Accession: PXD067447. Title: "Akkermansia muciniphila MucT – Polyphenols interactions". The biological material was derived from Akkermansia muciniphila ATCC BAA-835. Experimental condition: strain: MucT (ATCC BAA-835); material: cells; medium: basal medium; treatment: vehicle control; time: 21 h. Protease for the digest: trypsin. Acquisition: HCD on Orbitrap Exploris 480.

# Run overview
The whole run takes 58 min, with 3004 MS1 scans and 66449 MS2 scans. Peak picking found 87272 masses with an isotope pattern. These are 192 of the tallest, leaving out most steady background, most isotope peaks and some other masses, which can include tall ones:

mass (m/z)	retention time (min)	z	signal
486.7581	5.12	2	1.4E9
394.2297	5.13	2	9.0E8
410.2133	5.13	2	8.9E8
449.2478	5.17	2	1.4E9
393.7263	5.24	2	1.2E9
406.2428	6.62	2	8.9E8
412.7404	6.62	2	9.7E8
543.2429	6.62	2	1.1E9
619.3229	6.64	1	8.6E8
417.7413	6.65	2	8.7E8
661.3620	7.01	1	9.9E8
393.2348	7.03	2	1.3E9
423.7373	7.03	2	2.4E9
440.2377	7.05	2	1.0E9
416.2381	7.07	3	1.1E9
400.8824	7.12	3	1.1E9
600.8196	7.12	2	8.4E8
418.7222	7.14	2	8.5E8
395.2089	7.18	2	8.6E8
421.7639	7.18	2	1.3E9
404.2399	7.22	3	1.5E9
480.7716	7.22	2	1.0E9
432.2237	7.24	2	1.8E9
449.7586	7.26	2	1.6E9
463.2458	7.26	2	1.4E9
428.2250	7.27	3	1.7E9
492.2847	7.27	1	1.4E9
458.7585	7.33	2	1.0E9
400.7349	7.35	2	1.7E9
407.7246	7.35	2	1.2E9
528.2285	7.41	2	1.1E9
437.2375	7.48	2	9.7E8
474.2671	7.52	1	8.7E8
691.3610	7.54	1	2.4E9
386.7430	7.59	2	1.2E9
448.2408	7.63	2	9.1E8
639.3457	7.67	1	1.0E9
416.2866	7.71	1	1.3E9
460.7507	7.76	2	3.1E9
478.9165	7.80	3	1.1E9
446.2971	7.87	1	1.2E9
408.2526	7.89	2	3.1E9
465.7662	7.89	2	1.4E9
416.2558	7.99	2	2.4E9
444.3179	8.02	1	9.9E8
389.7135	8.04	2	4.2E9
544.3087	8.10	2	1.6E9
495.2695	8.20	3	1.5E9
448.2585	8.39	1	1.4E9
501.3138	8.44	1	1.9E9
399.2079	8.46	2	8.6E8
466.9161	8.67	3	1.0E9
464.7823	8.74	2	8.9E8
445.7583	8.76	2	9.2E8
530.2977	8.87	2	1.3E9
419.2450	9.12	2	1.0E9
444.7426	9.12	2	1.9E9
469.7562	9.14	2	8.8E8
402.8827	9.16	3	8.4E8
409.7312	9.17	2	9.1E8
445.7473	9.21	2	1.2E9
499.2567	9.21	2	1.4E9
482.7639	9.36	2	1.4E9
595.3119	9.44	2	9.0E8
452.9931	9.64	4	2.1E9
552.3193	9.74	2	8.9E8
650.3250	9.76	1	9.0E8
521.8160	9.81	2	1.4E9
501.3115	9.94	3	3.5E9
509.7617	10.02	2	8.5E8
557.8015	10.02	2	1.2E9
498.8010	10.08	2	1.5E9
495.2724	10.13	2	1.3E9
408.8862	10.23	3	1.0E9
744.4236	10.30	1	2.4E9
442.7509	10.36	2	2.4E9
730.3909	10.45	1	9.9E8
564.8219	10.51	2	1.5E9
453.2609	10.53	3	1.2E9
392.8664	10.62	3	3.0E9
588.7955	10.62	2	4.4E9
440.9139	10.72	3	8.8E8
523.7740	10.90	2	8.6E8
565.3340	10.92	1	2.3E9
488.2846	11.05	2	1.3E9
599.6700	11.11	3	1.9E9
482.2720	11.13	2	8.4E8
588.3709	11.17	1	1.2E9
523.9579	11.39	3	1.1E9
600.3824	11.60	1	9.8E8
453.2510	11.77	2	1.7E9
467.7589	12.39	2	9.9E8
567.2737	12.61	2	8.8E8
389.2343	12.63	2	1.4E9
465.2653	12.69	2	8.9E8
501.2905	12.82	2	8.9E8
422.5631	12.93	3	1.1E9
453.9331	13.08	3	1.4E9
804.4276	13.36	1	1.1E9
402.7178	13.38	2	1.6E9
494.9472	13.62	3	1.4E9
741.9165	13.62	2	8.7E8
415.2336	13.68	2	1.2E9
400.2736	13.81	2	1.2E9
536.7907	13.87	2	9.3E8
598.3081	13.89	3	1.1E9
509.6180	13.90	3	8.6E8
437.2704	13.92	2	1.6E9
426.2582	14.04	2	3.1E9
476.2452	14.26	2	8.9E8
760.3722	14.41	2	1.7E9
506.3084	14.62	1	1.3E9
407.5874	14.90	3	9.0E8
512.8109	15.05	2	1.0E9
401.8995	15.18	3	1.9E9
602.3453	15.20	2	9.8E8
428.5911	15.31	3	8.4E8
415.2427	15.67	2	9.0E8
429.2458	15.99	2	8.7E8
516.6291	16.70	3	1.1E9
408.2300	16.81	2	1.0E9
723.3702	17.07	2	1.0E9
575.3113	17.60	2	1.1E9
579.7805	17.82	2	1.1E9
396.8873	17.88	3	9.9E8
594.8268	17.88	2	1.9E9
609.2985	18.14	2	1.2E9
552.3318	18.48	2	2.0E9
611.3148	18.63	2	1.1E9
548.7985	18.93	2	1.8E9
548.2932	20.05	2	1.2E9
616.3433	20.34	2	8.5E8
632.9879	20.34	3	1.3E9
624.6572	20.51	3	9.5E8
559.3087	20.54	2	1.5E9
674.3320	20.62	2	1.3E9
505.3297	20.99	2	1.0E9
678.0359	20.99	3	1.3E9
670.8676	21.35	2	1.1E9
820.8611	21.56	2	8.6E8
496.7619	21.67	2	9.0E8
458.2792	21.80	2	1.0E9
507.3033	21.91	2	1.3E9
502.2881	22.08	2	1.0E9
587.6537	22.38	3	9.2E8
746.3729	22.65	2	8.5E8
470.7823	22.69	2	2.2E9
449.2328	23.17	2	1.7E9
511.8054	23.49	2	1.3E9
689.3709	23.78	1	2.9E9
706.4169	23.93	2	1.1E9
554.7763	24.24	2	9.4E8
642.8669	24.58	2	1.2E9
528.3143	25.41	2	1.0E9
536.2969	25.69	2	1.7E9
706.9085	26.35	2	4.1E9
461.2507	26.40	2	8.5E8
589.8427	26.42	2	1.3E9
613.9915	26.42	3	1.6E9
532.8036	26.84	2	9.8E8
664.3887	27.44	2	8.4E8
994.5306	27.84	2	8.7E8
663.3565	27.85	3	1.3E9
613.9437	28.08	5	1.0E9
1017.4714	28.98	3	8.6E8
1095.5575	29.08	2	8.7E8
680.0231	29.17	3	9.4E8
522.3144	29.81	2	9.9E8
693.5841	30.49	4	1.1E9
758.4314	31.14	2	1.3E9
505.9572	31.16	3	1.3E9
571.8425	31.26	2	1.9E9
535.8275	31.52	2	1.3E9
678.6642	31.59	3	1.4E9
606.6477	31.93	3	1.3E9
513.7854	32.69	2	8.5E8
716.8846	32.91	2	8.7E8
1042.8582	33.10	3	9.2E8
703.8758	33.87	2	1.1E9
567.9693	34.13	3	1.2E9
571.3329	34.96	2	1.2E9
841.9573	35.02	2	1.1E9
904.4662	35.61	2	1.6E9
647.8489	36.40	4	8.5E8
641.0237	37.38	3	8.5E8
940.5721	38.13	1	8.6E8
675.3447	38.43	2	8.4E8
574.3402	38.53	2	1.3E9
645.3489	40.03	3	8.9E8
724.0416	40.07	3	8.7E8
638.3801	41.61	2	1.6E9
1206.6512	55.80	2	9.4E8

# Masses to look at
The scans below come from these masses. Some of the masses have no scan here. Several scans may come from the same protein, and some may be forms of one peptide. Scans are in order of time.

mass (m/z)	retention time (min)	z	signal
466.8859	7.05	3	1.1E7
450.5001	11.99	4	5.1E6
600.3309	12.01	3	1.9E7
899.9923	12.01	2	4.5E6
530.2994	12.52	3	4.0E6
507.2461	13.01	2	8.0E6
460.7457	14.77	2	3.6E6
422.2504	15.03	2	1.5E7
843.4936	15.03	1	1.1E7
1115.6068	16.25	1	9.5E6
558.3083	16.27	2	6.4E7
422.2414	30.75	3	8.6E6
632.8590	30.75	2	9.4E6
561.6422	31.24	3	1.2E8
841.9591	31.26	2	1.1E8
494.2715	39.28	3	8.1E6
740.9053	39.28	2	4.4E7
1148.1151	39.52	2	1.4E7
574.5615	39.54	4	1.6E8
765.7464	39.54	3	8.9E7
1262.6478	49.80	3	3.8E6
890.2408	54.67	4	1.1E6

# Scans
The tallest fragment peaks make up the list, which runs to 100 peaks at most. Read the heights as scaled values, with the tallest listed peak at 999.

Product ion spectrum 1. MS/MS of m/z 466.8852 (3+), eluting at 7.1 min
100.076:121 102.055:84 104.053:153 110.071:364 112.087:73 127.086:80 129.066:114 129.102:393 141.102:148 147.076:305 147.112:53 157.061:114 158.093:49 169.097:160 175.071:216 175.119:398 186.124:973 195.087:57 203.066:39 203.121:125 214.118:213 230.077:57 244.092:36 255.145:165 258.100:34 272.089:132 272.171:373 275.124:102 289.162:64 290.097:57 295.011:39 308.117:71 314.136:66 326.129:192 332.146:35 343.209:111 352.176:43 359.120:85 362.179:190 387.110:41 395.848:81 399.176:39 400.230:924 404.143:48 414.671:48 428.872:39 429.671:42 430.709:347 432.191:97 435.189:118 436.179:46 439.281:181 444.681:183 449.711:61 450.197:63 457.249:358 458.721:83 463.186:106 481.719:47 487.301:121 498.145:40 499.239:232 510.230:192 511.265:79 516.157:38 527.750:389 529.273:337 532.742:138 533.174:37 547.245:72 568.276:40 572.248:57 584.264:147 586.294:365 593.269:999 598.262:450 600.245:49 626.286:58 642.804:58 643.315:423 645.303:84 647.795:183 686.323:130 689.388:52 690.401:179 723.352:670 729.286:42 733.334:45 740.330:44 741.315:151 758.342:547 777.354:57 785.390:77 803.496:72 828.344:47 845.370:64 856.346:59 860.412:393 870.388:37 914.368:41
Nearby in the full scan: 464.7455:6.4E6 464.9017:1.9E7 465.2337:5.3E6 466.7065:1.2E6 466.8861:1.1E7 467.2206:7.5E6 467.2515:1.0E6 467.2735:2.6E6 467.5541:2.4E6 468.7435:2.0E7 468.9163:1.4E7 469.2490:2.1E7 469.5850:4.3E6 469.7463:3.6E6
Fragment annotation:
- y1+, 175.119
- y2+, 272.171
- y3+, 343.209
- y4+, 400.230
- y5+, 457.249
- y6+, 586.294
- y7+, 723.352
- y7++, 362.179
- y8+, 860.412
- y8++, 430.709
- y9++, 499.239
- y10++, 527.750
- y11++, 593.269
- y11+++, 395.848
- y12++, 642.804
- y12+++, 428.872
- b2+, 214.118
- y1-NH3+, 158.093
- y2-NH3+, 255.145
- y11-H2O++, 584.264
- b8-NH3++, 463.186
- a2+, 186.124
- int GA, 129.066
- int AP-CO, 141.102
- int AP, 169.097
- int GH, 195.087
- int EGG, 244.092
- int HH, 275.124
- int MGH, 326.129
- int GHH, 332.146
- imm. E, 102.055
- imm. M, 104.053
- imm. H, 110.071
- imm. R-NH3, 112.087
Proposed peptides: {"NVMGHHHEGGAPR": "99%"}
From: ABC transporter related (Amuc_0361, B2UMZ4)

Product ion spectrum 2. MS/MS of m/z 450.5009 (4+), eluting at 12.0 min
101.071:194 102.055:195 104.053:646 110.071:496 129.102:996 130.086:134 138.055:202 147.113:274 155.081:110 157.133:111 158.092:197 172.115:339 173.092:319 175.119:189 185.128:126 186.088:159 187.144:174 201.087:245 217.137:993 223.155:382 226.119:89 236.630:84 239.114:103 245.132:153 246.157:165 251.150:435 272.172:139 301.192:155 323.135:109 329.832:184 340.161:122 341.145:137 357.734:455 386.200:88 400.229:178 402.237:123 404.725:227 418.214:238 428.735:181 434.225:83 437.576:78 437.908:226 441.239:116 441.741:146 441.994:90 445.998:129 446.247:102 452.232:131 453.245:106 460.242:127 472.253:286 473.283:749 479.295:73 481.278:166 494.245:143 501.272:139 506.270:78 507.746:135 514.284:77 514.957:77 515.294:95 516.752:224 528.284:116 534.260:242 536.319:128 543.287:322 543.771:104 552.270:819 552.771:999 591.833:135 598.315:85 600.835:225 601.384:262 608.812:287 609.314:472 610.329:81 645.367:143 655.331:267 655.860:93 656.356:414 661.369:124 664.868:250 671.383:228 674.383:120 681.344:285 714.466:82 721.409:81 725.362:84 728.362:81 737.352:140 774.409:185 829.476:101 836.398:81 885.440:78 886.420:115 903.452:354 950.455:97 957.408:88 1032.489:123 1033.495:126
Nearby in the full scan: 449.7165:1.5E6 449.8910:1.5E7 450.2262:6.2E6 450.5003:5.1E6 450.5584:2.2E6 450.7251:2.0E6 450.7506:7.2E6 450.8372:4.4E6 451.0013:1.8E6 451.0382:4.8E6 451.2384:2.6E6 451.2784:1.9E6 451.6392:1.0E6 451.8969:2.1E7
Fragment annotation:
- y1+, 175.119
- y4+, 473.283
- y5+, 601.384
- y5++, 301.192
- y6+, 714.466
- y6++, 357.734
- y8++, 479.295
- y9++, 536.319
- y10++, 600.835
- y11++, 664.868
- y12++, 721.409
- y12+++, 481.278
- y13+++, 514.957
- b2+, 186.088
- b7+, 728.362
- y10-H2O++, 591.833
- y11-H2O++, 655.860
- y11-NH3++, 656.356
- b3-H2O+, 239.114
- b4-H2O+, 340.161
- b4-NH3+, 341.145
- b5-H2O+, 453.245
- b10-H2O++, 534.260
- a1+, 101.071
- a2+, 158.092
- prec-H2O++++, 445.998
- prec-NH3++++, 446.247
- imm. E, 102.055
- y13+++ isotope, 515.294
Proposed peptides: {"QGATLQENKDIKGQIR": "99%"}
From: Putative sigma E regulatory protein, MucB/RseB (Amuc_1499, B2UL48)
Apparently also in the isolation window: MLAEEEERVNK, 3+, precursor 449.89. Ions: y1+ 147.113, b2+ 245.132, y5+ 645.367, y6+ 774.409, y7+ 903.452, y8+ 1032.489

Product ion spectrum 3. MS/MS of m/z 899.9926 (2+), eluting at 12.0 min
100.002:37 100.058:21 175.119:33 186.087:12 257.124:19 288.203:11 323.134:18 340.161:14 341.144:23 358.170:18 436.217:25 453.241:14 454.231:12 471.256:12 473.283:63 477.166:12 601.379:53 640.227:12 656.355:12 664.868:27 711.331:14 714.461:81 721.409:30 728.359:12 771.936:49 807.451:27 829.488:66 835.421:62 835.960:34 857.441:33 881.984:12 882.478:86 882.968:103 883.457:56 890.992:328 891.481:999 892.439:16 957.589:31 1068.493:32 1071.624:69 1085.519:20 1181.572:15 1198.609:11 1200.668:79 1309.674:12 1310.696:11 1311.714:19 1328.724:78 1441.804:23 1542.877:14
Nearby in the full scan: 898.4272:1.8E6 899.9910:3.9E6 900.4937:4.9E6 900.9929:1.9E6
Same neutral mass as scan 2, in a different charge state and at about the same time. Shared peaks include that scan's b2+, b7+, y1+, y4+, y5+, y6+, y11++ and y12++.
Fragment annotation:
- y1+, 175.119
- y2+, 288.203
- y4+, 473.283
- y5+, 601.379
- y6+, 714.461
- y7+, 829.488
- y8+, 957.589
- y9+, 1071.624
- y10+, 1200.668
- y11+, 1328.724
- y11++, 664.868
- y12+, 1441.804
- y12++, 721.409
- y13++, 771.936
- y14++, 807.451
- y15++, 835.960
- b2+, 186.087
- b3+, 257.124
- b4+, 358.170
- b5+, 471.256
- b7+, 728.359
- b10+, 1085.519
- b11+, 1198.609
- y11-NH3++, 656.355
- b4-H2O+, 340.161
- b4-NH3+, 341.144
- b5-H2O+, 453.241
- b5-NH3+, 454.231
- b7-NH3+, 711.331
- b10-NH3+, 1068.493
- b11-NH3+, 1181.572
- b12-NH3+, 1309.674
- prec-H2O++, 890.992
- prec-NH3++, 891.481
Proposed peptides: {"QGATLQENKDIKGQIR": "99%"}
From: Putative sigma E regulatory protein, MucB/RseB (Amuc_1499, B2UL48)

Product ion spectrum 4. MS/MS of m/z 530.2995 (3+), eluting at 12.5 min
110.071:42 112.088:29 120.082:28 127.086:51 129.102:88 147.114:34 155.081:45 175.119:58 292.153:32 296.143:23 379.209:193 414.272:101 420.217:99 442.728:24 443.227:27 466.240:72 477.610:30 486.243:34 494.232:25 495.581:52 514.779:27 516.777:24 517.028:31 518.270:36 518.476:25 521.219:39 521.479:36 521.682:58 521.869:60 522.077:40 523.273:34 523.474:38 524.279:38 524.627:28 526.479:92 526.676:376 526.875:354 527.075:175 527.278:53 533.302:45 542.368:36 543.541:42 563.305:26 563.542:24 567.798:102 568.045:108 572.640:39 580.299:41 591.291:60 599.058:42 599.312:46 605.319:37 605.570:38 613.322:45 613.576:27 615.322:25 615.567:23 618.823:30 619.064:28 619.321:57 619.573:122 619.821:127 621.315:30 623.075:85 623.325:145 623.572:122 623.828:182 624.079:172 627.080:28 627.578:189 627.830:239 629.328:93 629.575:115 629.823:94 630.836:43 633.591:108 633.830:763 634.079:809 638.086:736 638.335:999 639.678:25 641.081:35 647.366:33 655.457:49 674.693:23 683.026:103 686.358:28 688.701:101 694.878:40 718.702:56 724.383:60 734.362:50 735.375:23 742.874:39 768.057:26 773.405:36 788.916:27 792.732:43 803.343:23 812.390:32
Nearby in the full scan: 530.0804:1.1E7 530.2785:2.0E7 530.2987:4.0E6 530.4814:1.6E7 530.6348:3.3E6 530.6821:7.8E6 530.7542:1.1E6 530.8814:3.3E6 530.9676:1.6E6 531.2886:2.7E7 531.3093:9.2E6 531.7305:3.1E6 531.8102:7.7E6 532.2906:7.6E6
Fragment annotation:
- y1+, 147.114
- y4+, 414.272
- y5+, 542.368
- y6+, 655.457
- y13+++, 477.610
- y1-H2O+, 129.102
- b8-H2O+, 803.343
- b12-H2O++, 627.830
- prec-NH3+++, 524.627
- imm. H, 110.071
Proposed peptides: {"GTHHETGTLLKPLGK": "90%"}
From: Iron-containing alcohol dehydrogenase (Amuc_1566, B2ULK0)

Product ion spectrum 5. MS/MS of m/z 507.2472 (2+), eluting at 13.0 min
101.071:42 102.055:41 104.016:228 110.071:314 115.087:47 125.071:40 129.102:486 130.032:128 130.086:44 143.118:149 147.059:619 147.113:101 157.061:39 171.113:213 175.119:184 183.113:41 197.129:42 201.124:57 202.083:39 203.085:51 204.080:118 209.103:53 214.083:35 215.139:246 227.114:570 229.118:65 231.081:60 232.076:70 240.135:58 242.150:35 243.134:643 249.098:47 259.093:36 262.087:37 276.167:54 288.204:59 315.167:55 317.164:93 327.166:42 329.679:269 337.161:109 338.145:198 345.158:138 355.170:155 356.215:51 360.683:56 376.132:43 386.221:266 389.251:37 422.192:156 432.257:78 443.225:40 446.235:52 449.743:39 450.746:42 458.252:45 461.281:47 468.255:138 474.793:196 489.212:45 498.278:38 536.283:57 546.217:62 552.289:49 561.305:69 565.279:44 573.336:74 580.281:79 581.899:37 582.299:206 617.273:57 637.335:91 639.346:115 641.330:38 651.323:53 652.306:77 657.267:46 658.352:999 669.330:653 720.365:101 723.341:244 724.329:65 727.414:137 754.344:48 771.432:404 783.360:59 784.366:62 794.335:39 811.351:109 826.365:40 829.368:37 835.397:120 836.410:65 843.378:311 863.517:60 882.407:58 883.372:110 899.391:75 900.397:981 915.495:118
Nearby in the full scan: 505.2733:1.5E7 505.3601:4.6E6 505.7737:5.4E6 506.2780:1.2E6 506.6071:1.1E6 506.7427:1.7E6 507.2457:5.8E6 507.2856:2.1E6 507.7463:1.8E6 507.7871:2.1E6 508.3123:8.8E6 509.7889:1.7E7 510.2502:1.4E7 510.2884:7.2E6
Fragment annotation:
- y2+, 227.114
- y3+, 355.170
- y4+, 468.255
- y5+, 582.299
- y6+, 669.330
- y7+, 843.378
- y7++, 422.192
- y8+, 900.397
- b2+, 171.113
- b3+, 345.158
- y2-H2O+, 209.103
- y3-H2O+, 337.161
- y3-NH3+, 338.145
- y6-H2O+, 651.323
- y6-NH3+, 652.306
- y8-NH3+, 883.372
- a2+, 143.118
- a3+, 317.164
- int SNL, 315.167
- int SNLQ, 443.225
- int C[Propionamide]SNL, 489.212
- imm. Q, 101.071
- imm. H, 110.071
Proposed peptides: {"LGC[Propionamide]SNLQHA": "45%", "LGC[Propionamide]SNIQHA": "45%"}
The sequence fits with Ile and with Leu.
From: Iron-containing alcohol dehydrogenase (Amuc_1566, B2ULK0)

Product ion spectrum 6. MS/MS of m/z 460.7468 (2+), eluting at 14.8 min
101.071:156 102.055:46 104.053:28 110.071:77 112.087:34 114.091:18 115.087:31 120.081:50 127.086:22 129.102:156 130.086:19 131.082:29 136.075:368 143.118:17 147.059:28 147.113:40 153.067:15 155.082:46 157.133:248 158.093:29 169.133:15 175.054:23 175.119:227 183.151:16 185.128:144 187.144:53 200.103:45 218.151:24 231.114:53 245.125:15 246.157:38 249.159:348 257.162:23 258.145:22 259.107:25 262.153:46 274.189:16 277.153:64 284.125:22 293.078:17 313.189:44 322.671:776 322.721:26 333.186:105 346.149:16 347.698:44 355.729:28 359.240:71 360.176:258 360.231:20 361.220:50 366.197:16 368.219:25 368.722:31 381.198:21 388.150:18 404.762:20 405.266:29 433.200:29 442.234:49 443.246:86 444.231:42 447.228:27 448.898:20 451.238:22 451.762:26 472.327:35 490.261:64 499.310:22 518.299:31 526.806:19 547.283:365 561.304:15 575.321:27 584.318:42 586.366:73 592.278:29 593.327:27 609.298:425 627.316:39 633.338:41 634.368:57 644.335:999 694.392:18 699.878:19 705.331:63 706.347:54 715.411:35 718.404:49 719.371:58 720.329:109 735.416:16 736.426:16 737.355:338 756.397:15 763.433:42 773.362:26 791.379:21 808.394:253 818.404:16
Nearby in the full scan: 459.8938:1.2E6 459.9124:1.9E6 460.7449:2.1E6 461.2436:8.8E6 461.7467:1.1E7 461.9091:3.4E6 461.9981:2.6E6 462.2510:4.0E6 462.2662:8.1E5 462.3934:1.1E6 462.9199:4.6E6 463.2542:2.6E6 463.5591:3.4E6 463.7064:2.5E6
Fragment annotation:
- y1+, 175.119
- y2+, 274.189
- y3+, 361.220
- y4+, 490.261
- y5+, 547.283
- y6+, 644.335
- y6++, 322.671
- b2+, 277.153
- y1-NH3+, 158.093
- y2-NH3+, 257.162
- a2+, 249.159
- int PG-CO, 127.086
- int PG, 155.082
- int PGE, 284.125
- imm. E, 102.055
- imm. R-NH3, 112.087
- imm. Y, 136.075
Proposed peptides: {"LYPGESVR": "99%"}
From: ABC transporter related (Amuc_0361, B2UMZ4)
Apparently also in the isolation window: LAQFEASR, 2+, precursor 461.24. Ions: b2+ 185.128, y2+ 262.153, b3+ 313.189, y3+ 333.186, y5+ 609.298, y6+ 737.355, y7+ 808.394

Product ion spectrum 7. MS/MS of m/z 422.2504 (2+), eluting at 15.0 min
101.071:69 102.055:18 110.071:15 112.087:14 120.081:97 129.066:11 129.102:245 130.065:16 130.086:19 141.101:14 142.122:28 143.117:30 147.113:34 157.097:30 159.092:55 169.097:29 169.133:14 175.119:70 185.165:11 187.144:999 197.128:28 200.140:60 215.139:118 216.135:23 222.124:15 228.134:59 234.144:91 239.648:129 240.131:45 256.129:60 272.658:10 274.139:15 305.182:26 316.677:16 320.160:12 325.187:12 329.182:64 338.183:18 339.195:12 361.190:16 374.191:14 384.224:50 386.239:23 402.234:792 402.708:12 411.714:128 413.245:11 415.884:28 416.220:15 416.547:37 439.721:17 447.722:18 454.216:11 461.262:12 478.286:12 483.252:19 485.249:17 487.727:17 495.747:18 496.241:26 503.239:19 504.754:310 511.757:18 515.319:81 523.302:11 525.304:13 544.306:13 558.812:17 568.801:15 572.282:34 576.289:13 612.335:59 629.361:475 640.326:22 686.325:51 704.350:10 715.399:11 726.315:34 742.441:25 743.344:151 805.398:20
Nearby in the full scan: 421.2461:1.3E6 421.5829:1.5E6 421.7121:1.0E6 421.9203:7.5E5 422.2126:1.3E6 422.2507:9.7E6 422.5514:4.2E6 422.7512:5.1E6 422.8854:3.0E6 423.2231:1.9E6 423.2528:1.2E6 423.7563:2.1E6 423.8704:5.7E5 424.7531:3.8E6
Fragment annotation:
- y1+, 147.113
- y2+, 234.144
- y3+, 305.182
- y4+, 402.234
- y5+, 515.319
- y6+, 629.361
- y7+, 742.441
- b2+, 215.139
- b3+, 329.182
- y1-H2O+, 129.102
- y1-NH3+, 130.086
- y2-H2O+, 216.135
- y4-H2O+, 384.224
- y6-NH3+, 612.335
- b2-H2O+, 197.128
- a2+, 187.144
- prec-H2O++, 413.245
- int PA-CO, 141.101
- int PA, 169.097
- int IN-CO, 200.140
- int IN, 228.134
- int PAS, 256.129
- int NIP, 325.187
Proposed peptides: {"TINIPASK": "99%"}
From: Histone family protein DNA-binding protein (Amuc_1896, B2UNJ4)

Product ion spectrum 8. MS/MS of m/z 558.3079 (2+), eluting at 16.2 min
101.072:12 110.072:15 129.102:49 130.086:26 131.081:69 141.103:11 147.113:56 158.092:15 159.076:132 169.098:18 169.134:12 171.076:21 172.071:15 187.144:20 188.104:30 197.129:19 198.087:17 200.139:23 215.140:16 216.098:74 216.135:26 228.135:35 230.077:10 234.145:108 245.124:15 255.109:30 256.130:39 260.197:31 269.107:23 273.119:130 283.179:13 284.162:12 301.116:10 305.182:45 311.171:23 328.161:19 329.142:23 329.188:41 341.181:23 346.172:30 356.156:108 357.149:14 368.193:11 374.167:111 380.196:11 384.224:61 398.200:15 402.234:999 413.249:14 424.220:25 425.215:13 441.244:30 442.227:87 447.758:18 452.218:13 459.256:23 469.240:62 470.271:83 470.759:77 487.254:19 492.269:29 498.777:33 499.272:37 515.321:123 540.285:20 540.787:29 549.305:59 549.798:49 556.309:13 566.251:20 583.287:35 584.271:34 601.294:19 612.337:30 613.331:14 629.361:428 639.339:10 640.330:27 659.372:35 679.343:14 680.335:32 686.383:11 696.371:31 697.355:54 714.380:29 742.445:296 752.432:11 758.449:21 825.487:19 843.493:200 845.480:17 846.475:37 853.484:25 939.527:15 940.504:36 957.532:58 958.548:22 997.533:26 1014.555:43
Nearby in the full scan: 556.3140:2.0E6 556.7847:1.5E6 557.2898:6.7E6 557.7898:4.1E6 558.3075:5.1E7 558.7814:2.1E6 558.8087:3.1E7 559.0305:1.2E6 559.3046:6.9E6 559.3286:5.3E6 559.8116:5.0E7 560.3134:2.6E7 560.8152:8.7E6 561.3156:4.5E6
Relative to scan 7, the neutral mass is about 272.12 Da heavier. Recurring here: scan 7's y1+, y2+, y3+, y4+, y5+, y6+ and y7+. Moved by the same mass: that scan's b2+ to 487.254 (b5+ here), b3+ to 601.294 (b6+ here).
Fragment annotation:
- y1+, 147.113
- y2+, 234.145
- y3+, 305.182
- y4+, 402.234
- y5+, 515.321
- y6+, 629.361
- y7+, 742.445
- y8+, 843.493
- y9+, 957.532
- y10+, 1014.555
- b2+, 159.076
- b3+, 273.119
- b4+, 374.167
- b5+, 487.254
- b6+, 601.294
- b7+, 714.380
- y1-H2O+, 129.102
- y1-NH3+, 130.086
- y2-H2O+, 216.135
- y4-H2O+, 384.224
- y6-NH3+, 612.337
- y8-H2O+, 825.487
- y8-H2O++, 413.249
- y9-H2O+, 939.527
- y9-NH3+, 940.504
- y9-H2O++, 470.271
- y9-NH3++, 470.759
- y10-NH3+, 997.533
- y10-H2O++, 498.777
- y10-NH3++, 499.272
- b3-H2O+, 255.109
- b4-H2O+, 356.156
- b5-H2O+, 469.240
- b6-H2O+, 583.287
- b6-NH3+, 584.271
- b7-H2O+, 696.371
- b7-NH3+, 697.355
- a2+, 131.081
- a3+, 245.124
- a4+, 346.172
- a5+, 459.256
- a7+, 686.383
- prec-H2O++, 549.305
- prec-NH3++, 549.798
- int PA-CO, 141.103
- int PA, 169.098
- int GN, 172.071
- int TI-CO, 187.144
- int NT-CO, 188.104
- int TI-H2O, 197.129
- int NT-H2O, 198.087
- int IN-CO, 200.139
- int TI, 215.140
- int NT, 216.098
- int IN, 228.135
- int PAS, 256.130
Proposed peptides: {"TGNTINIPASK": "99%"}
From: Histone family protein DNA-binding protein (Amuc_1896, B2UNJ4)

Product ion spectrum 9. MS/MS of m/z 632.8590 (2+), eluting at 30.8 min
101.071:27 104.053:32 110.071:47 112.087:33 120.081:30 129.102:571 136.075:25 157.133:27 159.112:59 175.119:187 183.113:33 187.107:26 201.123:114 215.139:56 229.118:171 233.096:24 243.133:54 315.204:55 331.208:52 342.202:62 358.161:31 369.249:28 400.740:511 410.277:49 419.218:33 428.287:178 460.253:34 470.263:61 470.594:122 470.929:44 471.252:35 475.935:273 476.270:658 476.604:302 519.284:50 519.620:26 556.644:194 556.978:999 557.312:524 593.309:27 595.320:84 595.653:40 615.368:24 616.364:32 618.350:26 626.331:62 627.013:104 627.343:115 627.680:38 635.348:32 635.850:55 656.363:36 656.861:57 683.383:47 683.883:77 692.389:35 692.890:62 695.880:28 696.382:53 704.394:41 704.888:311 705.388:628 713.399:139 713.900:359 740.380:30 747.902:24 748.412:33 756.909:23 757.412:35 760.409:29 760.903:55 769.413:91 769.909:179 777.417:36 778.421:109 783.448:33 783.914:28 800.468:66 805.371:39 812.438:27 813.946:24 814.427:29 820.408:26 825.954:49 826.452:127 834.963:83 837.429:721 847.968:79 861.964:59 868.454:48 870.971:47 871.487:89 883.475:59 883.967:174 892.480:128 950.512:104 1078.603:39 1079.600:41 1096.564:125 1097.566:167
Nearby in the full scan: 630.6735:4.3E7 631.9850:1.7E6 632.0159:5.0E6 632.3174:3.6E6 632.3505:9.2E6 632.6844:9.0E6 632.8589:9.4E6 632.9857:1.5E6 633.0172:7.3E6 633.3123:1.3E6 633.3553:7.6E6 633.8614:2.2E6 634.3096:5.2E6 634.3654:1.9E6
Fragment annotation:
- y1+, 175.119
- y5+, 593.309
- y6+, 740.380
- y7+, 837.429
- y7++, 419.218
- y8+, 950.512
- y9+, 1078.603
- b2+, 187.107
- b3+, 315.204
- b4+, 428.287
- y7-NH3+, 820.408
- b4-H2O+, 410.277
- a2+, 159.112
- imm. M, 104.053
- imm. R-NH3, 112.087
- imm. F, 120.081
- y9+ isotope, 1079.600
Proposed peptides: {"SVKIPFSMSLR": "90%"}
From: Putative sigma E regulatory protein, MucB/RseB (Amuc_1499, B2UL48)

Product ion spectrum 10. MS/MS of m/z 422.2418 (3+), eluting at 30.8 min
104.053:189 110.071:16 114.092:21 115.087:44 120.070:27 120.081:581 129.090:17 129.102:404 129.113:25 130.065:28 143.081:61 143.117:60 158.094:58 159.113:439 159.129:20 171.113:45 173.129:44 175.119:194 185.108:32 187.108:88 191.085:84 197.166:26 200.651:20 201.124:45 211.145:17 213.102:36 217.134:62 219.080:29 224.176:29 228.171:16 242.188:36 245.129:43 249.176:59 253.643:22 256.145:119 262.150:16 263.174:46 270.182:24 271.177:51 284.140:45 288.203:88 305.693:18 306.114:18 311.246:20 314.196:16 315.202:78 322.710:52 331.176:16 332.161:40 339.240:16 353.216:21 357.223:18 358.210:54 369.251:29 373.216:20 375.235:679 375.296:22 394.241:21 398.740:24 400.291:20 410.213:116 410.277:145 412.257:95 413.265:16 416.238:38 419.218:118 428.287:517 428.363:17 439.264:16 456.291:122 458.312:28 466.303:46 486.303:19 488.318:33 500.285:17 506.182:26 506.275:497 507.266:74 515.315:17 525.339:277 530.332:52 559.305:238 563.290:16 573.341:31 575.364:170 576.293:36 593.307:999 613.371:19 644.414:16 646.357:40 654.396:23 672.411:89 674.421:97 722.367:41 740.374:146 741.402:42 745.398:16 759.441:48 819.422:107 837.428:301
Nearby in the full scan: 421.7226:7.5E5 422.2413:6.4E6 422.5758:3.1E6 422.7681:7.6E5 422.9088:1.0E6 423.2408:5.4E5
The same neutral mass as scan 9, in a different charge state and at about the same time. The peaks in common include scan 9's b2+, b3+, b4+, y1+, y5+, y6+, y7+ and y7++.
Fragment annotation:
- y1+, 175.119
- y2+, 288.203
- y3+, 375.235
- y4+, 506.275
- y4++, 253.643
- y5+, 593.307
- y6+, 740.374
- y7+, 837.428
- y7++, 419.218
- b2+, 187.108
- b3+, 315.202
- b4+, 428.287
- b5+, 525.339
- b5++, 263.174
- b6+, 672.411
- b7+, 759.441
- y1-NH3+, 158.094
- y2-NH3+, 271.177
- y3-H2O+, 357.223
- y3-NH3+, 358.210
- y4-NH3++, 245.129
- y6-H2O+, 722.367
- y7-H2O+, 819.422
- y7-H2O++, 410.213
- b4-H2O+, 410.277
- b6-H2O+, 654.396
- a2+, 159.113
- a4+, 400.291
- a6+, 644.414
- prec-H2O+++, 416.238
- int SL-CO, 173.129
- int SM-CO, 191.085
- int SL, 201.124
- int IP, 211.145
- int SM, 219.080
- int VK, 228.171
- int KI, 242.188
- int SMS, 306.114
- int PFS, 332.161
- int KIP, 339.240
- imm. M, 104.053
- imm. F, 120.081
- imm. R, 129.113
Proposed peptides: {"SVKIPFSMSLR": "99%"}
From: Putative sigma E regulatory protein, MucB/RseB (Amuc_1499, B2UL48)

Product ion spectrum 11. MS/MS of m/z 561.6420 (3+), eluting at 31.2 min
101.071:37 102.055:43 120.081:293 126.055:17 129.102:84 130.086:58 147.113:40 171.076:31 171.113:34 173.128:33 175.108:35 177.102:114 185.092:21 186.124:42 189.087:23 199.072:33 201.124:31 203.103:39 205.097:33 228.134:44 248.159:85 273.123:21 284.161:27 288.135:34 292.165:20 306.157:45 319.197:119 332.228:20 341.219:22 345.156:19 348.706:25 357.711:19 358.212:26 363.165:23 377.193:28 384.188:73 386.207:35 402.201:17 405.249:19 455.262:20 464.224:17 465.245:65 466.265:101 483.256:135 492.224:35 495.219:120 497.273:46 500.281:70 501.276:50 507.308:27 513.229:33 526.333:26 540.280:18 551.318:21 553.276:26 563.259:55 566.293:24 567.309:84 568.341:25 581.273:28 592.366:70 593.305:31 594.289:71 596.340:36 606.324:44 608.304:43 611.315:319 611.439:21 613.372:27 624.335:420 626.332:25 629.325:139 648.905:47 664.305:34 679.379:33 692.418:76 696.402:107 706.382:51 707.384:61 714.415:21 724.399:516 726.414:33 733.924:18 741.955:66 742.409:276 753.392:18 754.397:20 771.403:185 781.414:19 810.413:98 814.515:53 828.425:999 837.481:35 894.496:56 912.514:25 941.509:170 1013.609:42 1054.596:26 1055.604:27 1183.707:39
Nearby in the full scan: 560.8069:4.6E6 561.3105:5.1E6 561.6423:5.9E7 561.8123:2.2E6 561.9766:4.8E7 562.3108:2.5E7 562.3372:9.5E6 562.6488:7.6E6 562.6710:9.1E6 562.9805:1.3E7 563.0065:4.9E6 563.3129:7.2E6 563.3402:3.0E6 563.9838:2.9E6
Fragment annotation:
- y1+, 147.113
- y2+, 248.159
- y3+, 319.197
- y4+, 466.265
- y5+, 567.309
- y5++, 284.161
- y6+, 624.335
- y7+, 771.403
- y7++, 386.207
- y8+, 828.425
- y9+, 941.509
- y10+, 1054.596
- y14++, 733.924
- b4+, 402.201
- b6+, 629.325
- b7+, 742.409
- b9+, 912.514
- y1-H2O+, 129.102
- y1-NH3+, 130.086
- y6-H2O+, 606.324
- y7-H2O+, 753.392
- y8-H2O+, 810.413
- y13-H2O++, 696.402
- b2-H2O+, 199.072
- b4-H2O+, 384.188
- b5-H2O+, 483.256
- b6-H2O+, 611.315
- b6-H2O++, 306.157
- b7-H2O+, 724.399
- b8-H2O+, 837.481
- b9-H2O+, 894.496
- a1+, 102.055
- a2+, 189.087
- a7+, 714.415
- int IG, 171.113
- int GF-CO, 177.102
- int GK, 186.124
- int GF, 205.097
- int VQ, 228.134
- int VQI, 341.219
- int GFGT, 363.165
- imm. Q, 101.071
- imm. F, 120.081
- y10+ isotope, 1055.604
Proposed peptides: {"ESGKVQIIGFGTFATK": "99%"}
From: Histone family protein DNA-binding protein (Amuc_1896, B2UNJ4)

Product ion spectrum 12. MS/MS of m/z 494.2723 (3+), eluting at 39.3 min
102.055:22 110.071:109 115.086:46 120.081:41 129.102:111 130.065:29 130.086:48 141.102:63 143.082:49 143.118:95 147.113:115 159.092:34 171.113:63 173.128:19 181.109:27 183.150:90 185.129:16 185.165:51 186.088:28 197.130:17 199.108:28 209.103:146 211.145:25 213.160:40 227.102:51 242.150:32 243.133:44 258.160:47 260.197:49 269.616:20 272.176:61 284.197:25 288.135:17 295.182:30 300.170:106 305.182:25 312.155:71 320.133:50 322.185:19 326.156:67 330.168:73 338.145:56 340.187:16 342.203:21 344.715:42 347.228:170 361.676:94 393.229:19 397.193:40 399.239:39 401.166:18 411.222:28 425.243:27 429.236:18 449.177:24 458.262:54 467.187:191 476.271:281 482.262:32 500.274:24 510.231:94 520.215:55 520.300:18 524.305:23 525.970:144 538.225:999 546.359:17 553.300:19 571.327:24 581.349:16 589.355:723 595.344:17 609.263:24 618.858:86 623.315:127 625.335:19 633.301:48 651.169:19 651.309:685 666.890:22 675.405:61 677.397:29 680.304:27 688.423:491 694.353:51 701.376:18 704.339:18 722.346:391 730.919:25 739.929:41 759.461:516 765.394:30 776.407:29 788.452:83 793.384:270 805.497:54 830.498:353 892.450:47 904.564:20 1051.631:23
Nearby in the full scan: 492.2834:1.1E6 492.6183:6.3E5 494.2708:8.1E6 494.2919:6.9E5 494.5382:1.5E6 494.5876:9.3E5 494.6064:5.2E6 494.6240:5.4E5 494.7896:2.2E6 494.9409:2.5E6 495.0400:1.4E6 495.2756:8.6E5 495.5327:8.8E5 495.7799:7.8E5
Fragment annotation:
- y1+, 147.113
- y2+, 260.197
- y3+, 347.228
- y4+, 476.271
- y5+, 589.355
- y5++, 295.182
- y6+, 688.423
- y6++, 344.715
- y7+, 759.461
- y8+, 830.498
- b2+, 209.103
- b3+, 338.145
- b4+, 467.187
- b5+, 538.225
- b5++, 269.616
- b6+, 651.309
- b6++, 326.156
- b7+, 722.346
- b7++, 361.676
- b8+, 793.384
- b8++, 397.193
- b9+, 892.450
- y1-H2O+, 129.102
- y1-NH3+, 130.086
- y4-H2O+, 458.262
- b3-H2O+, 320.133
- b4-H2O+, 449.177
- b5-H2O+, 520.215
- b6-H2O+, 633.301
- b7-H2O+, 704.339
- a2+, 181.109
- a5+, 510.231
- a6+, 623.315
- a7+, 694.353
- int AA-CO, 115.086
- int AA, 143.082
- int AV-CO, 143.118
- int AV, 171.113
- int AL, 185.129
- int VL-CO, 185.165
- int VL, 213.160
- int AAV, 242.150
- int LE, 243.133
- int AVL, 284.197
- int LES-H2O, 312.155
- int LES, 330.168
- int VLE, 342.203
- int AEEA, 401.166
- int VLES, 429.236
- imm. E, 102.055
- imm. H, 110.071
Proposed peptides: {"HAEEALAAVLESIK": "99%"}
From: Histone family protein DNA-binding protein (Amuc_1896, B2UNJ4)

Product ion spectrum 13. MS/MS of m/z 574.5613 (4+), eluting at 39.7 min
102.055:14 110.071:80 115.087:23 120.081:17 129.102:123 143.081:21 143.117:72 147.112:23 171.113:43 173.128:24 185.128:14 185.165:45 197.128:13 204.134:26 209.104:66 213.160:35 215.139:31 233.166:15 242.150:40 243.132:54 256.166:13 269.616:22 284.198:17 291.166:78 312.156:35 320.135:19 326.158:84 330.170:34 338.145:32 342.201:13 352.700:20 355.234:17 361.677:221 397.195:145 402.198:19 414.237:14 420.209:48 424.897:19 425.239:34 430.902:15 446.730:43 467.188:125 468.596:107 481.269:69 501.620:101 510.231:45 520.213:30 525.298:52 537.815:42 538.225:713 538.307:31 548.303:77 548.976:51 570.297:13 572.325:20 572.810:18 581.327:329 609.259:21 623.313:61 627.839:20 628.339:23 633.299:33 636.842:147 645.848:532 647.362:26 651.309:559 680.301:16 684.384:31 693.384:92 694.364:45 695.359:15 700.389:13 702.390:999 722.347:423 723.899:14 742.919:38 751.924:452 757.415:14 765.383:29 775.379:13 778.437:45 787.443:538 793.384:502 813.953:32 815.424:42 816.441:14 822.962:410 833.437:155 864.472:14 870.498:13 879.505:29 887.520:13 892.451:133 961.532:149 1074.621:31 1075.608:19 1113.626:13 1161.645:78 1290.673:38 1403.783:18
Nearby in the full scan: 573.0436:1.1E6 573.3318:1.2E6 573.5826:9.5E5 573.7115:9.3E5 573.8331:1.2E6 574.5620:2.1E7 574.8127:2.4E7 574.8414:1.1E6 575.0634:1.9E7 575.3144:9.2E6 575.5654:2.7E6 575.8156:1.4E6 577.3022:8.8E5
Compared with scan 12, the neutral mass is about 814.42 Da heavier. Shared peaks include scan 12's b6+, b6++, b7+, b7++, b8+, b8++, b9+ and y1+. Moved by the same mass, divided by the ion's charge: scan 12's y2+ to 1074.621 (y10+ here), y3+ to 1161.645 (y11+ here), y5+ to 1403.783 (y13+ here), y5++ to 702.390 (y13++ here), y6++ to 751.924 (y14++ here).
Fragment annotation:
- y1+, 147.112
- y2+, 204.134
- y3+, 291.166
- y4+, 420.209
- y5+, 548.303
- y7++, 352.700
- y8+, 833.437
- y9+, 961.532
- y9++, 481.269
- y10+, 1074.621
- y10++, 537.815
- y11+, 1161.645
- y11++, 581.327
- y12++, 645.848
- y12+++, 430.902
- y13+, 1403.783
- y13++, 702.390
- y13+++, 468.596
- y14++, 751.924
- y14+++, 501.620
- y15++, 787.443
- y15+++, 525.298
- y16++, 822.962
- y16+++, 548.976
- y17++, 879.505
- b2+, 209.104
- b3+, 338.145
- b4+, 467.188
- b5+, 538.225
- b5++, 269.616
- b6+, 651.309
- b6++, 326.158
- b7+, 722.347
- b7++, 361.677
- b8+, 793.384
- b8++, 397.195
- b9+, 892.451
- b9++, 446.730
- y1-H2O+, 129.102
- y4-H2O+, 402.198
- y8-H2O+, 815.424
- y11-H2O++, 572.325
- y11-NH3++, 572.810
- y12-H2O++, 636.842
- y13-H2O++, 693.384
- y14-H2O++, 742.919
- y15-H2O++, 778.437
- y16-H2O++, 813.953
- y17-H2O++, 870.498
- b3-H2O+, 320.135
- b5-H2O+, 520.213
- b6-H2O+, 633.299
- b8-H2O+, 775.379
- a5+, 510.231
- a6+, 623.313
- int AA-CO, 115.087
- int AA, 143.081
- int AV-CO, 143.117
- int AV, 171.113
- int AL, 185.128
- int VL-CO, 185.165
- int VL, 213.160
- int LE-CO, 215.139
- int AAV, 242.150
- int LE, 243.132
- int ALA, 256.166
- int AVL, 284.198
- int VLE, 342.201
- int LAAV, 355.234
- int KEGV, 414.237
- imm. E, 102.055
- imm. H, 110.071
Proposed peptides: {"HAEEALAAVLESIKEGVKESGK": "99%"}
From: Histone family protein DNA-binding protein (Amuc_1896, B2UNJ4)

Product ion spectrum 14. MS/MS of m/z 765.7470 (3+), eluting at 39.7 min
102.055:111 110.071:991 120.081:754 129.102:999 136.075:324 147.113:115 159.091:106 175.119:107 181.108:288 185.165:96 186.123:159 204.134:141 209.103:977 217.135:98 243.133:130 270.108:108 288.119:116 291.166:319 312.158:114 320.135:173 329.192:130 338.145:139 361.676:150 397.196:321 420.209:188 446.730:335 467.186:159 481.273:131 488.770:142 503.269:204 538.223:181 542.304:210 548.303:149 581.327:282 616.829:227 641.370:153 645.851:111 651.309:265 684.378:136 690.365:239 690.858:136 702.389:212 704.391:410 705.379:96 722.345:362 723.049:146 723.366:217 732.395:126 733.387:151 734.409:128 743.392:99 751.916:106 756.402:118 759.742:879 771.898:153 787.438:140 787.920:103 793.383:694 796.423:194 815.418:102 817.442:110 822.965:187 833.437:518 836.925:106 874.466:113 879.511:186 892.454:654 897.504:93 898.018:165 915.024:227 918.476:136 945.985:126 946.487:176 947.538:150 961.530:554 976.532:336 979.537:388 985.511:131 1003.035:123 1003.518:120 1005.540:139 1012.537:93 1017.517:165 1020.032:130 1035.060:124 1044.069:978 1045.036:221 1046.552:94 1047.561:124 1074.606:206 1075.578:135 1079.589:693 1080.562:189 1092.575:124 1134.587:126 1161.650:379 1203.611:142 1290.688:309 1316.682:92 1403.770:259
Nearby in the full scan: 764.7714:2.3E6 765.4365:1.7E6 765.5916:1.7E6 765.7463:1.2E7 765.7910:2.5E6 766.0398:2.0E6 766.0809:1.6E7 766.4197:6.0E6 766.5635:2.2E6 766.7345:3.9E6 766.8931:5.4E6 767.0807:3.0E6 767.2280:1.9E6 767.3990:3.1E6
The same neutral mass as scan 13, at another charge and at about the same time. The peaks in common include that scan's y11++, y12++, y13+, y13++, y14++, y15++, y16++ and y17++.
Fragment annotation:
- y1+, 147.113
- y2+, 204.134
- y3+, 291.166
- y4+, 420.209
- y5+, 548.303
- y7+, 704.391
- y8+, 833.437
- y9+, 961.530
- y9++, 481.273
- y10+, 1074.606
- y11+, 1161.650
- y11++, 581.327
- y12+, 1290.688
- y12++, 645.851
- y13+, 1403.770
- y13++, 702.389
- y14++, 751.916
- y15++, 787.438
- y16++, 822.965
- y17++, 879.511
- y18++, 915.024
- y19++, 979.537
- y20++, 1044.069
- y21++, 1079.589
- b2+, 209.103
- b3+, 338.145
- b4+, 467.186
- b5+, 538.223
- b6+, 651.309
- b7+, 722.345
- b7++, 361.676
- b8+, 793.383
- b8++, 397.196
- b9+, 892.454
- b9++, 446.730
- b10+, 1005.540
- b10++, 503.269
- b11+, 1134.587
- b15++, 796.423
- b17++, 874.466
- b19++, 1003.035
- b20++, 1046.552
- y1-H2O+, 129.102
- y2-H2O+, 186.123
- y8-H2O+, 815.418
- y20-H2O++, 1035.060
- b3-H2O+, 320.135
- b12-H2O+, 1203.611
- b13-H2O+, 1316.682
- a2+, 181.108
- prec-H2O+++, 759.742
- int LE, 243.133
- imm. E, 102.055
- imm. H, 110.071
Proposed peptides: {"HAEEALAAVLESIKEGVKESGK": "99%"}
From: Histone family protein DNA-binding protein (Amuc_1896, B2UNJ4)
Apparently also in the isolation window: MDLVQREISKETVTPYFIEYFGQAPTHVAAAPGR, 5+, precursor 765.19. Ions: y1+ 175.119, y3+ 329.192, y6+ 542.304, y7+ 641.370, y10+ 976.532, b8+ 985.511

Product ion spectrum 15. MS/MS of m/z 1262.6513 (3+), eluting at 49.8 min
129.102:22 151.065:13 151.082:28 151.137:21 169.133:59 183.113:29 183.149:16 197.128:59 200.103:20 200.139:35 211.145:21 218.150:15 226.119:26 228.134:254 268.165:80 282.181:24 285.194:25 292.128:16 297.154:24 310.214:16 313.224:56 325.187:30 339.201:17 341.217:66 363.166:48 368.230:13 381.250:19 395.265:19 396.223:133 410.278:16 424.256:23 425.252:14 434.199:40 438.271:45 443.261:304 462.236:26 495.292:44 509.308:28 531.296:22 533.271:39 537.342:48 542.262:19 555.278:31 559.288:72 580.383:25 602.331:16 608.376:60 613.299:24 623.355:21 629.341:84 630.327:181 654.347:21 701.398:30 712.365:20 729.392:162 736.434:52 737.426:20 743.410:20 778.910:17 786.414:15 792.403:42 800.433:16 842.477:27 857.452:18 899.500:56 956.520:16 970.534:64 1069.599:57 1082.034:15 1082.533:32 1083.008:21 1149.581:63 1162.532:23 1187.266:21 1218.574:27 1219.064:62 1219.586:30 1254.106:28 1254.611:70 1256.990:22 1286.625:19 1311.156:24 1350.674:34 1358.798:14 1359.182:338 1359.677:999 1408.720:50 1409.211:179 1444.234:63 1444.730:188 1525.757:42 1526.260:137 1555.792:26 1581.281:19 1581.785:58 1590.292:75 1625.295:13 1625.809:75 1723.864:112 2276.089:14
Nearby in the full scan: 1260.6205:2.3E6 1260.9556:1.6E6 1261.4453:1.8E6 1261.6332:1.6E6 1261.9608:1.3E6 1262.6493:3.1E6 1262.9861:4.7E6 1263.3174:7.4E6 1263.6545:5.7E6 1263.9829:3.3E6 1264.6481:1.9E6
Fragment annotation:
- y2+, 218.150
- y4+, 443.261
- y5+, 629.341
- y6+, 792.403
- y12+, 1555.792
- y17++, 1082.034
- y20++, 1218.574
- y21++, 1254.106
- y23++, 1359.182
- y24++, 1408.720
- y25++, 1444.234
- y26++, 1525.757
- y28++, 1625.295
- b3+, 228.134
- b4+, 341.217
- b5+, 438.271
- b6+, 537.342
- b7+, 608.376
- b8+, 736.434
- b9+, 899.500
- b10+, 970.534
- b11+, 1069.599
- b26++, 1359.677
- y1-H2O+, 129.102
- y4-H2O+, 425.252
- y27-NH3++, 1581.281
- b26-H2O++, 1350.674
- a3+, 200.139
- a4+, 313.224
- a5+, 410.278
- a7+, 580.383
- prec-NH3+++, 1256.990
- int PV-CO, 169.133
- int LP-CO, 183.149
- int PV, 197.128
- int AQ, 200.103
- int LP, 211.145
- int PQ, 226.119
- int PVA, 268.165
- int PIA, 282.181
- int QY, 292.128
- int PQA, 297.154
- int VLP, 310.214
- int PIAG, 339.201
- int AQY, 363.166
- int LPVA, 381.250
- int PVAQ, 396.223
- int VAQY, 462.236
- int PIAGTD, 555.278
- int PVAQY, 559.288
- int PVAQYA, 630.327
- y17++ isotope, 1082.533
- y21++ isotope, 1254.611
- y25++ isotope, 1444.730
- y26++ isotope, 1526.260
- y27-NH3++ isotope, 1581.785
Proposed peptides: {"AGVLPVAQYAVPIAGTDVTYEDLSMRYLYWPQAK": "99%"}
From: Putative sigma E regulatory protein, MucB/RseB (Amuc_1499, B2UL48)

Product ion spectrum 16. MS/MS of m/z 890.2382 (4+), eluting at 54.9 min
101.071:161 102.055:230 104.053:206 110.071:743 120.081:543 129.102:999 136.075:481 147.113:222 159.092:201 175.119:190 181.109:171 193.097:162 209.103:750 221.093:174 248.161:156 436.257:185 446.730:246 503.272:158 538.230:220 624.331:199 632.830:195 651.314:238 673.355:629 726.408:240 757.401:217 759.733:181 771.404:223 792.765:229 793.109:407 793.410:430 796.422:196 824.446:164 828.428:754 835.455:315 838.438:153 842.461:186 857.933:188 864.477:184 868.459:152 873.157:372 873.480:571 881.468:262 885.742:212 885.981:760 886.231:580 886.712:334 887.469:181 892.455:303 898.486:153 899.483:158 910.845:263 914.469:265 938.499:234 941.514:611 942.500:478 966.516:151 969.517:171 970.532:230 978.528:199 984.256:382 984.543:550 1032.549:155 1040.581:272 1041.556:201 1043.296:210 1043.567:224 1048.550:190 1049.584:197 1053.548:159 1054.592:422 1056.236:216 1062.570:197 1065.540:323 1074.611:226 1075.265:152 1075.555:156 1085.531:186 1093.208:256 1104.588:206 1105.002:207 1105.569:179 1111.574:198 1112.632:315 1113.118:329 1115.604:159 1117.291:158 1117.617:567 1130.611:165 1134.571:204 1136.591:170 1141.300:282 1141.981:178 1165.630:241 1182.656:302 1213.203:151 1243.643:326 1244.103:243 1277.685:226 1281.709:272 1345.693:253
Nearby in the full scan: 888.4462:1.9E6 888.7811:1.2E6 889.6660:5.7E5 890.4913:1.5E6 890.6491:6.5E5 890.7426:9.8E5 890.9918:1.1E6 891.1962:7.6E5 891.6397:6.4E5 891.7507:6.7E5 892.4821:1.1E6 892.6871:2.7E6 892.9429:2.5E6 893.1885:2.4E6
Relative to scan 14, the neutral mass is about 1262.70 Da heavier. The peaks in common include scan 14's b5+, b6+, b9+, b9++, b10++, b11+, b15++ and y1+. Shifted by that mass, divided by the ion's charge: that scan's y9++ to 1112.632 (y21++ here).
Fragment annotation:
- y1+, 147.113
- y2+, 248.161
- y6+, 624.331
- y7+, 771.404
- y8+, 828.428
- y9+, 941.514
- y10+, 1054.592
- y11+, 1182.656
- y12+, 1281.709
- y21++, 1112.632
- y32+++, 1117.291
- b2+, 209.103
- b5+, 538.230
- b6+, 651.314
- b9+, 892.455
- b9++, 446.730
- b10++, 503.272
- b11+, 1134.571
- b15++, 796.422
- b18++, 938.499
- b22+++, 759.733
- b23+++, 792.765
- b24+++, 835.455
- b25+++, 873.157
- b26+++, 910.845
- y1-H2O+, 129.102
- y11-NH3+, 1165.630
- b22-NH3++, 1130.611
- b24-H2O++, 1243.643
- a2+, 181.109
- prec-H2O++++, 885.742
- prec-NH3++++, 885.981
- imm. Q, 101.071
- imm. E, 102.055
- imm. H, 110.071
- imm. F, 120.081
- prec-NH3++++ isotope, 886.231
- y32+++ isotope, 1117.617
Proposed peptides: {"HAEEALAAVLESIKEGVKESGKVQIIGFGTFATK": "98%"}
From: Histone family protein DNA-binding protein (Amuc_1896, B2UNJ4)

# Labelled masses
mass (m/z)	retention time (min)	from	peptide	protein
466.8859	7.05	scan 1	NVMGHHHEGGAPR	ABC transporter related (B2UMZ4)
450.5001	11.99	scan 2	QGATLQENKDIKGQIR	Putative sigma E regulatory protein, MucB/RseB (B2UL48)
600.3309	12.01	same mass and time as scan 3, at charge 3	QGATLQENKDIKGQIR	Putative sigma E regulatory protein, MucB/RseB (B2UL48)
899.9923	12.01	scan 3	QGATLQENKDIKGQIR	Putative sigma E regulatory protein, MucB/RseB (B2UL48)
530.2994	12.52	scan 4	GTHHETGTLLKPLGK	Iron-containing alcohol dehydrogenase (B2ULK0)
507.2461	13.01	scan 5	LGC[Propionamide]SNLQHA (I or L uncertain)	Iron-containing alcohol dehydrogenase (B2ULK0)
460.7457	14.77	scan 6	LYPGESVR	ABC transporter related (B2UMZ4)
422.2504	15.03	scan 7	TINIPASK	Histone family protein DNA-binding protein (B2UNJ4)
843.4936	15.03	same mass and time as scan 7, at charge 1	TINIPASK	Histone family protein DNA-binding protein (B2UNJ4)
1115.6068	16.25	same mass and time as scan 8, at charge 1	TGNTINIPASK	Histone family protein DNA-binding protein (B2UNJ4)
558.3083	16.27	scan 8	TGNTINIPASK	Histone family protein DNA-binding protein (B2UNJ4)
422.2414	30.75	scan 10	SVKIPFSMSLR	Putative sigma E regulatory protein, MucB/RseB (B2UL48)
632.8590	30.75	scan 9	SVKIPFSMSLR	Putative sigma E regulatory protein, MucB/RseB (B2UL48)
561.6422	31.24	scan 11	ESGKVQIIGFGTFATK	Histone family protein DNA-binding protein (B2UNJ4)
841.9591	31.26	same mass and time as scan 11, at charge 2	ESGKVQIIGFGTFATK	Histone family protein DNA-binding protein (B2UNJ4)
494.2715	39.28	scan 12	HAEEALAAVLESIK	Histone family protein DNA-binding protein (B2UNJ4)
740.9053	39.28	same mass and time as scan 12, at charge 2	HAEEALAAVLESIK	Histone family protein DNA-binding protein (B2UNJ4)
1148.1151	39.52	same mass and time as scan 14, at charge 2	HAEEALAAVLESIKEGVKESGK	Histone family protein DNA-binding protein (B2UNJ4)
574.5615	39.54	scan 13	HAEEALAAVLESIKEGVKESGK	Histone family protein DNA-binding protein (B2UNJ4)
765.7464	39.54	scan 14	HAEEALAAVLESIKEGVKESGK	Histone family protein DNA-binding protein (B2UNJ4)
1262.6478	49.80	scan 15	AGVLPVAQYAVPIAGTDVTYEDLSMRYLYWPQAK	Putative sigma E regulatory protein, MucB/RseB (B2UL48)
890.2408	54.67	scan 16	HAEEALAAVLESIKEGVKESGKVQIIGFGTFATK	Histone family protein DNA-binding protein (B2UNJ4)

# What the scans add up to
- Scans 1 and 6: 2 peptides of ABC transporter related (Amuc_0361, B2UMZ4). These scans cover residues 321-328 and 749-761 of its 1194 residues.
- Scans 2, 3, 9, 10 and 15: 3 peptides of Putative sigma E regulatory protein, MucB/RseB (Amuc_1499, B2UL48). These scans cover residues 43-58, 61-71 and 107-140 of its 243 residues.
- Scans 4 and 5: 2 peptides of Iron-containing alcohol dehydrogenase (Amuc_1566, B2ULK0). These scans cover residues 17-31 and 387-395 of its 395 residues.
- Scans 7, 8, 11, 12, 13, 14 and 16: 6 peptides of Histone family protein DNA-binding protein (Amuc_1896, B2UNJ4). These scans cover residues 22-55 and 67-77 of its 89 residues.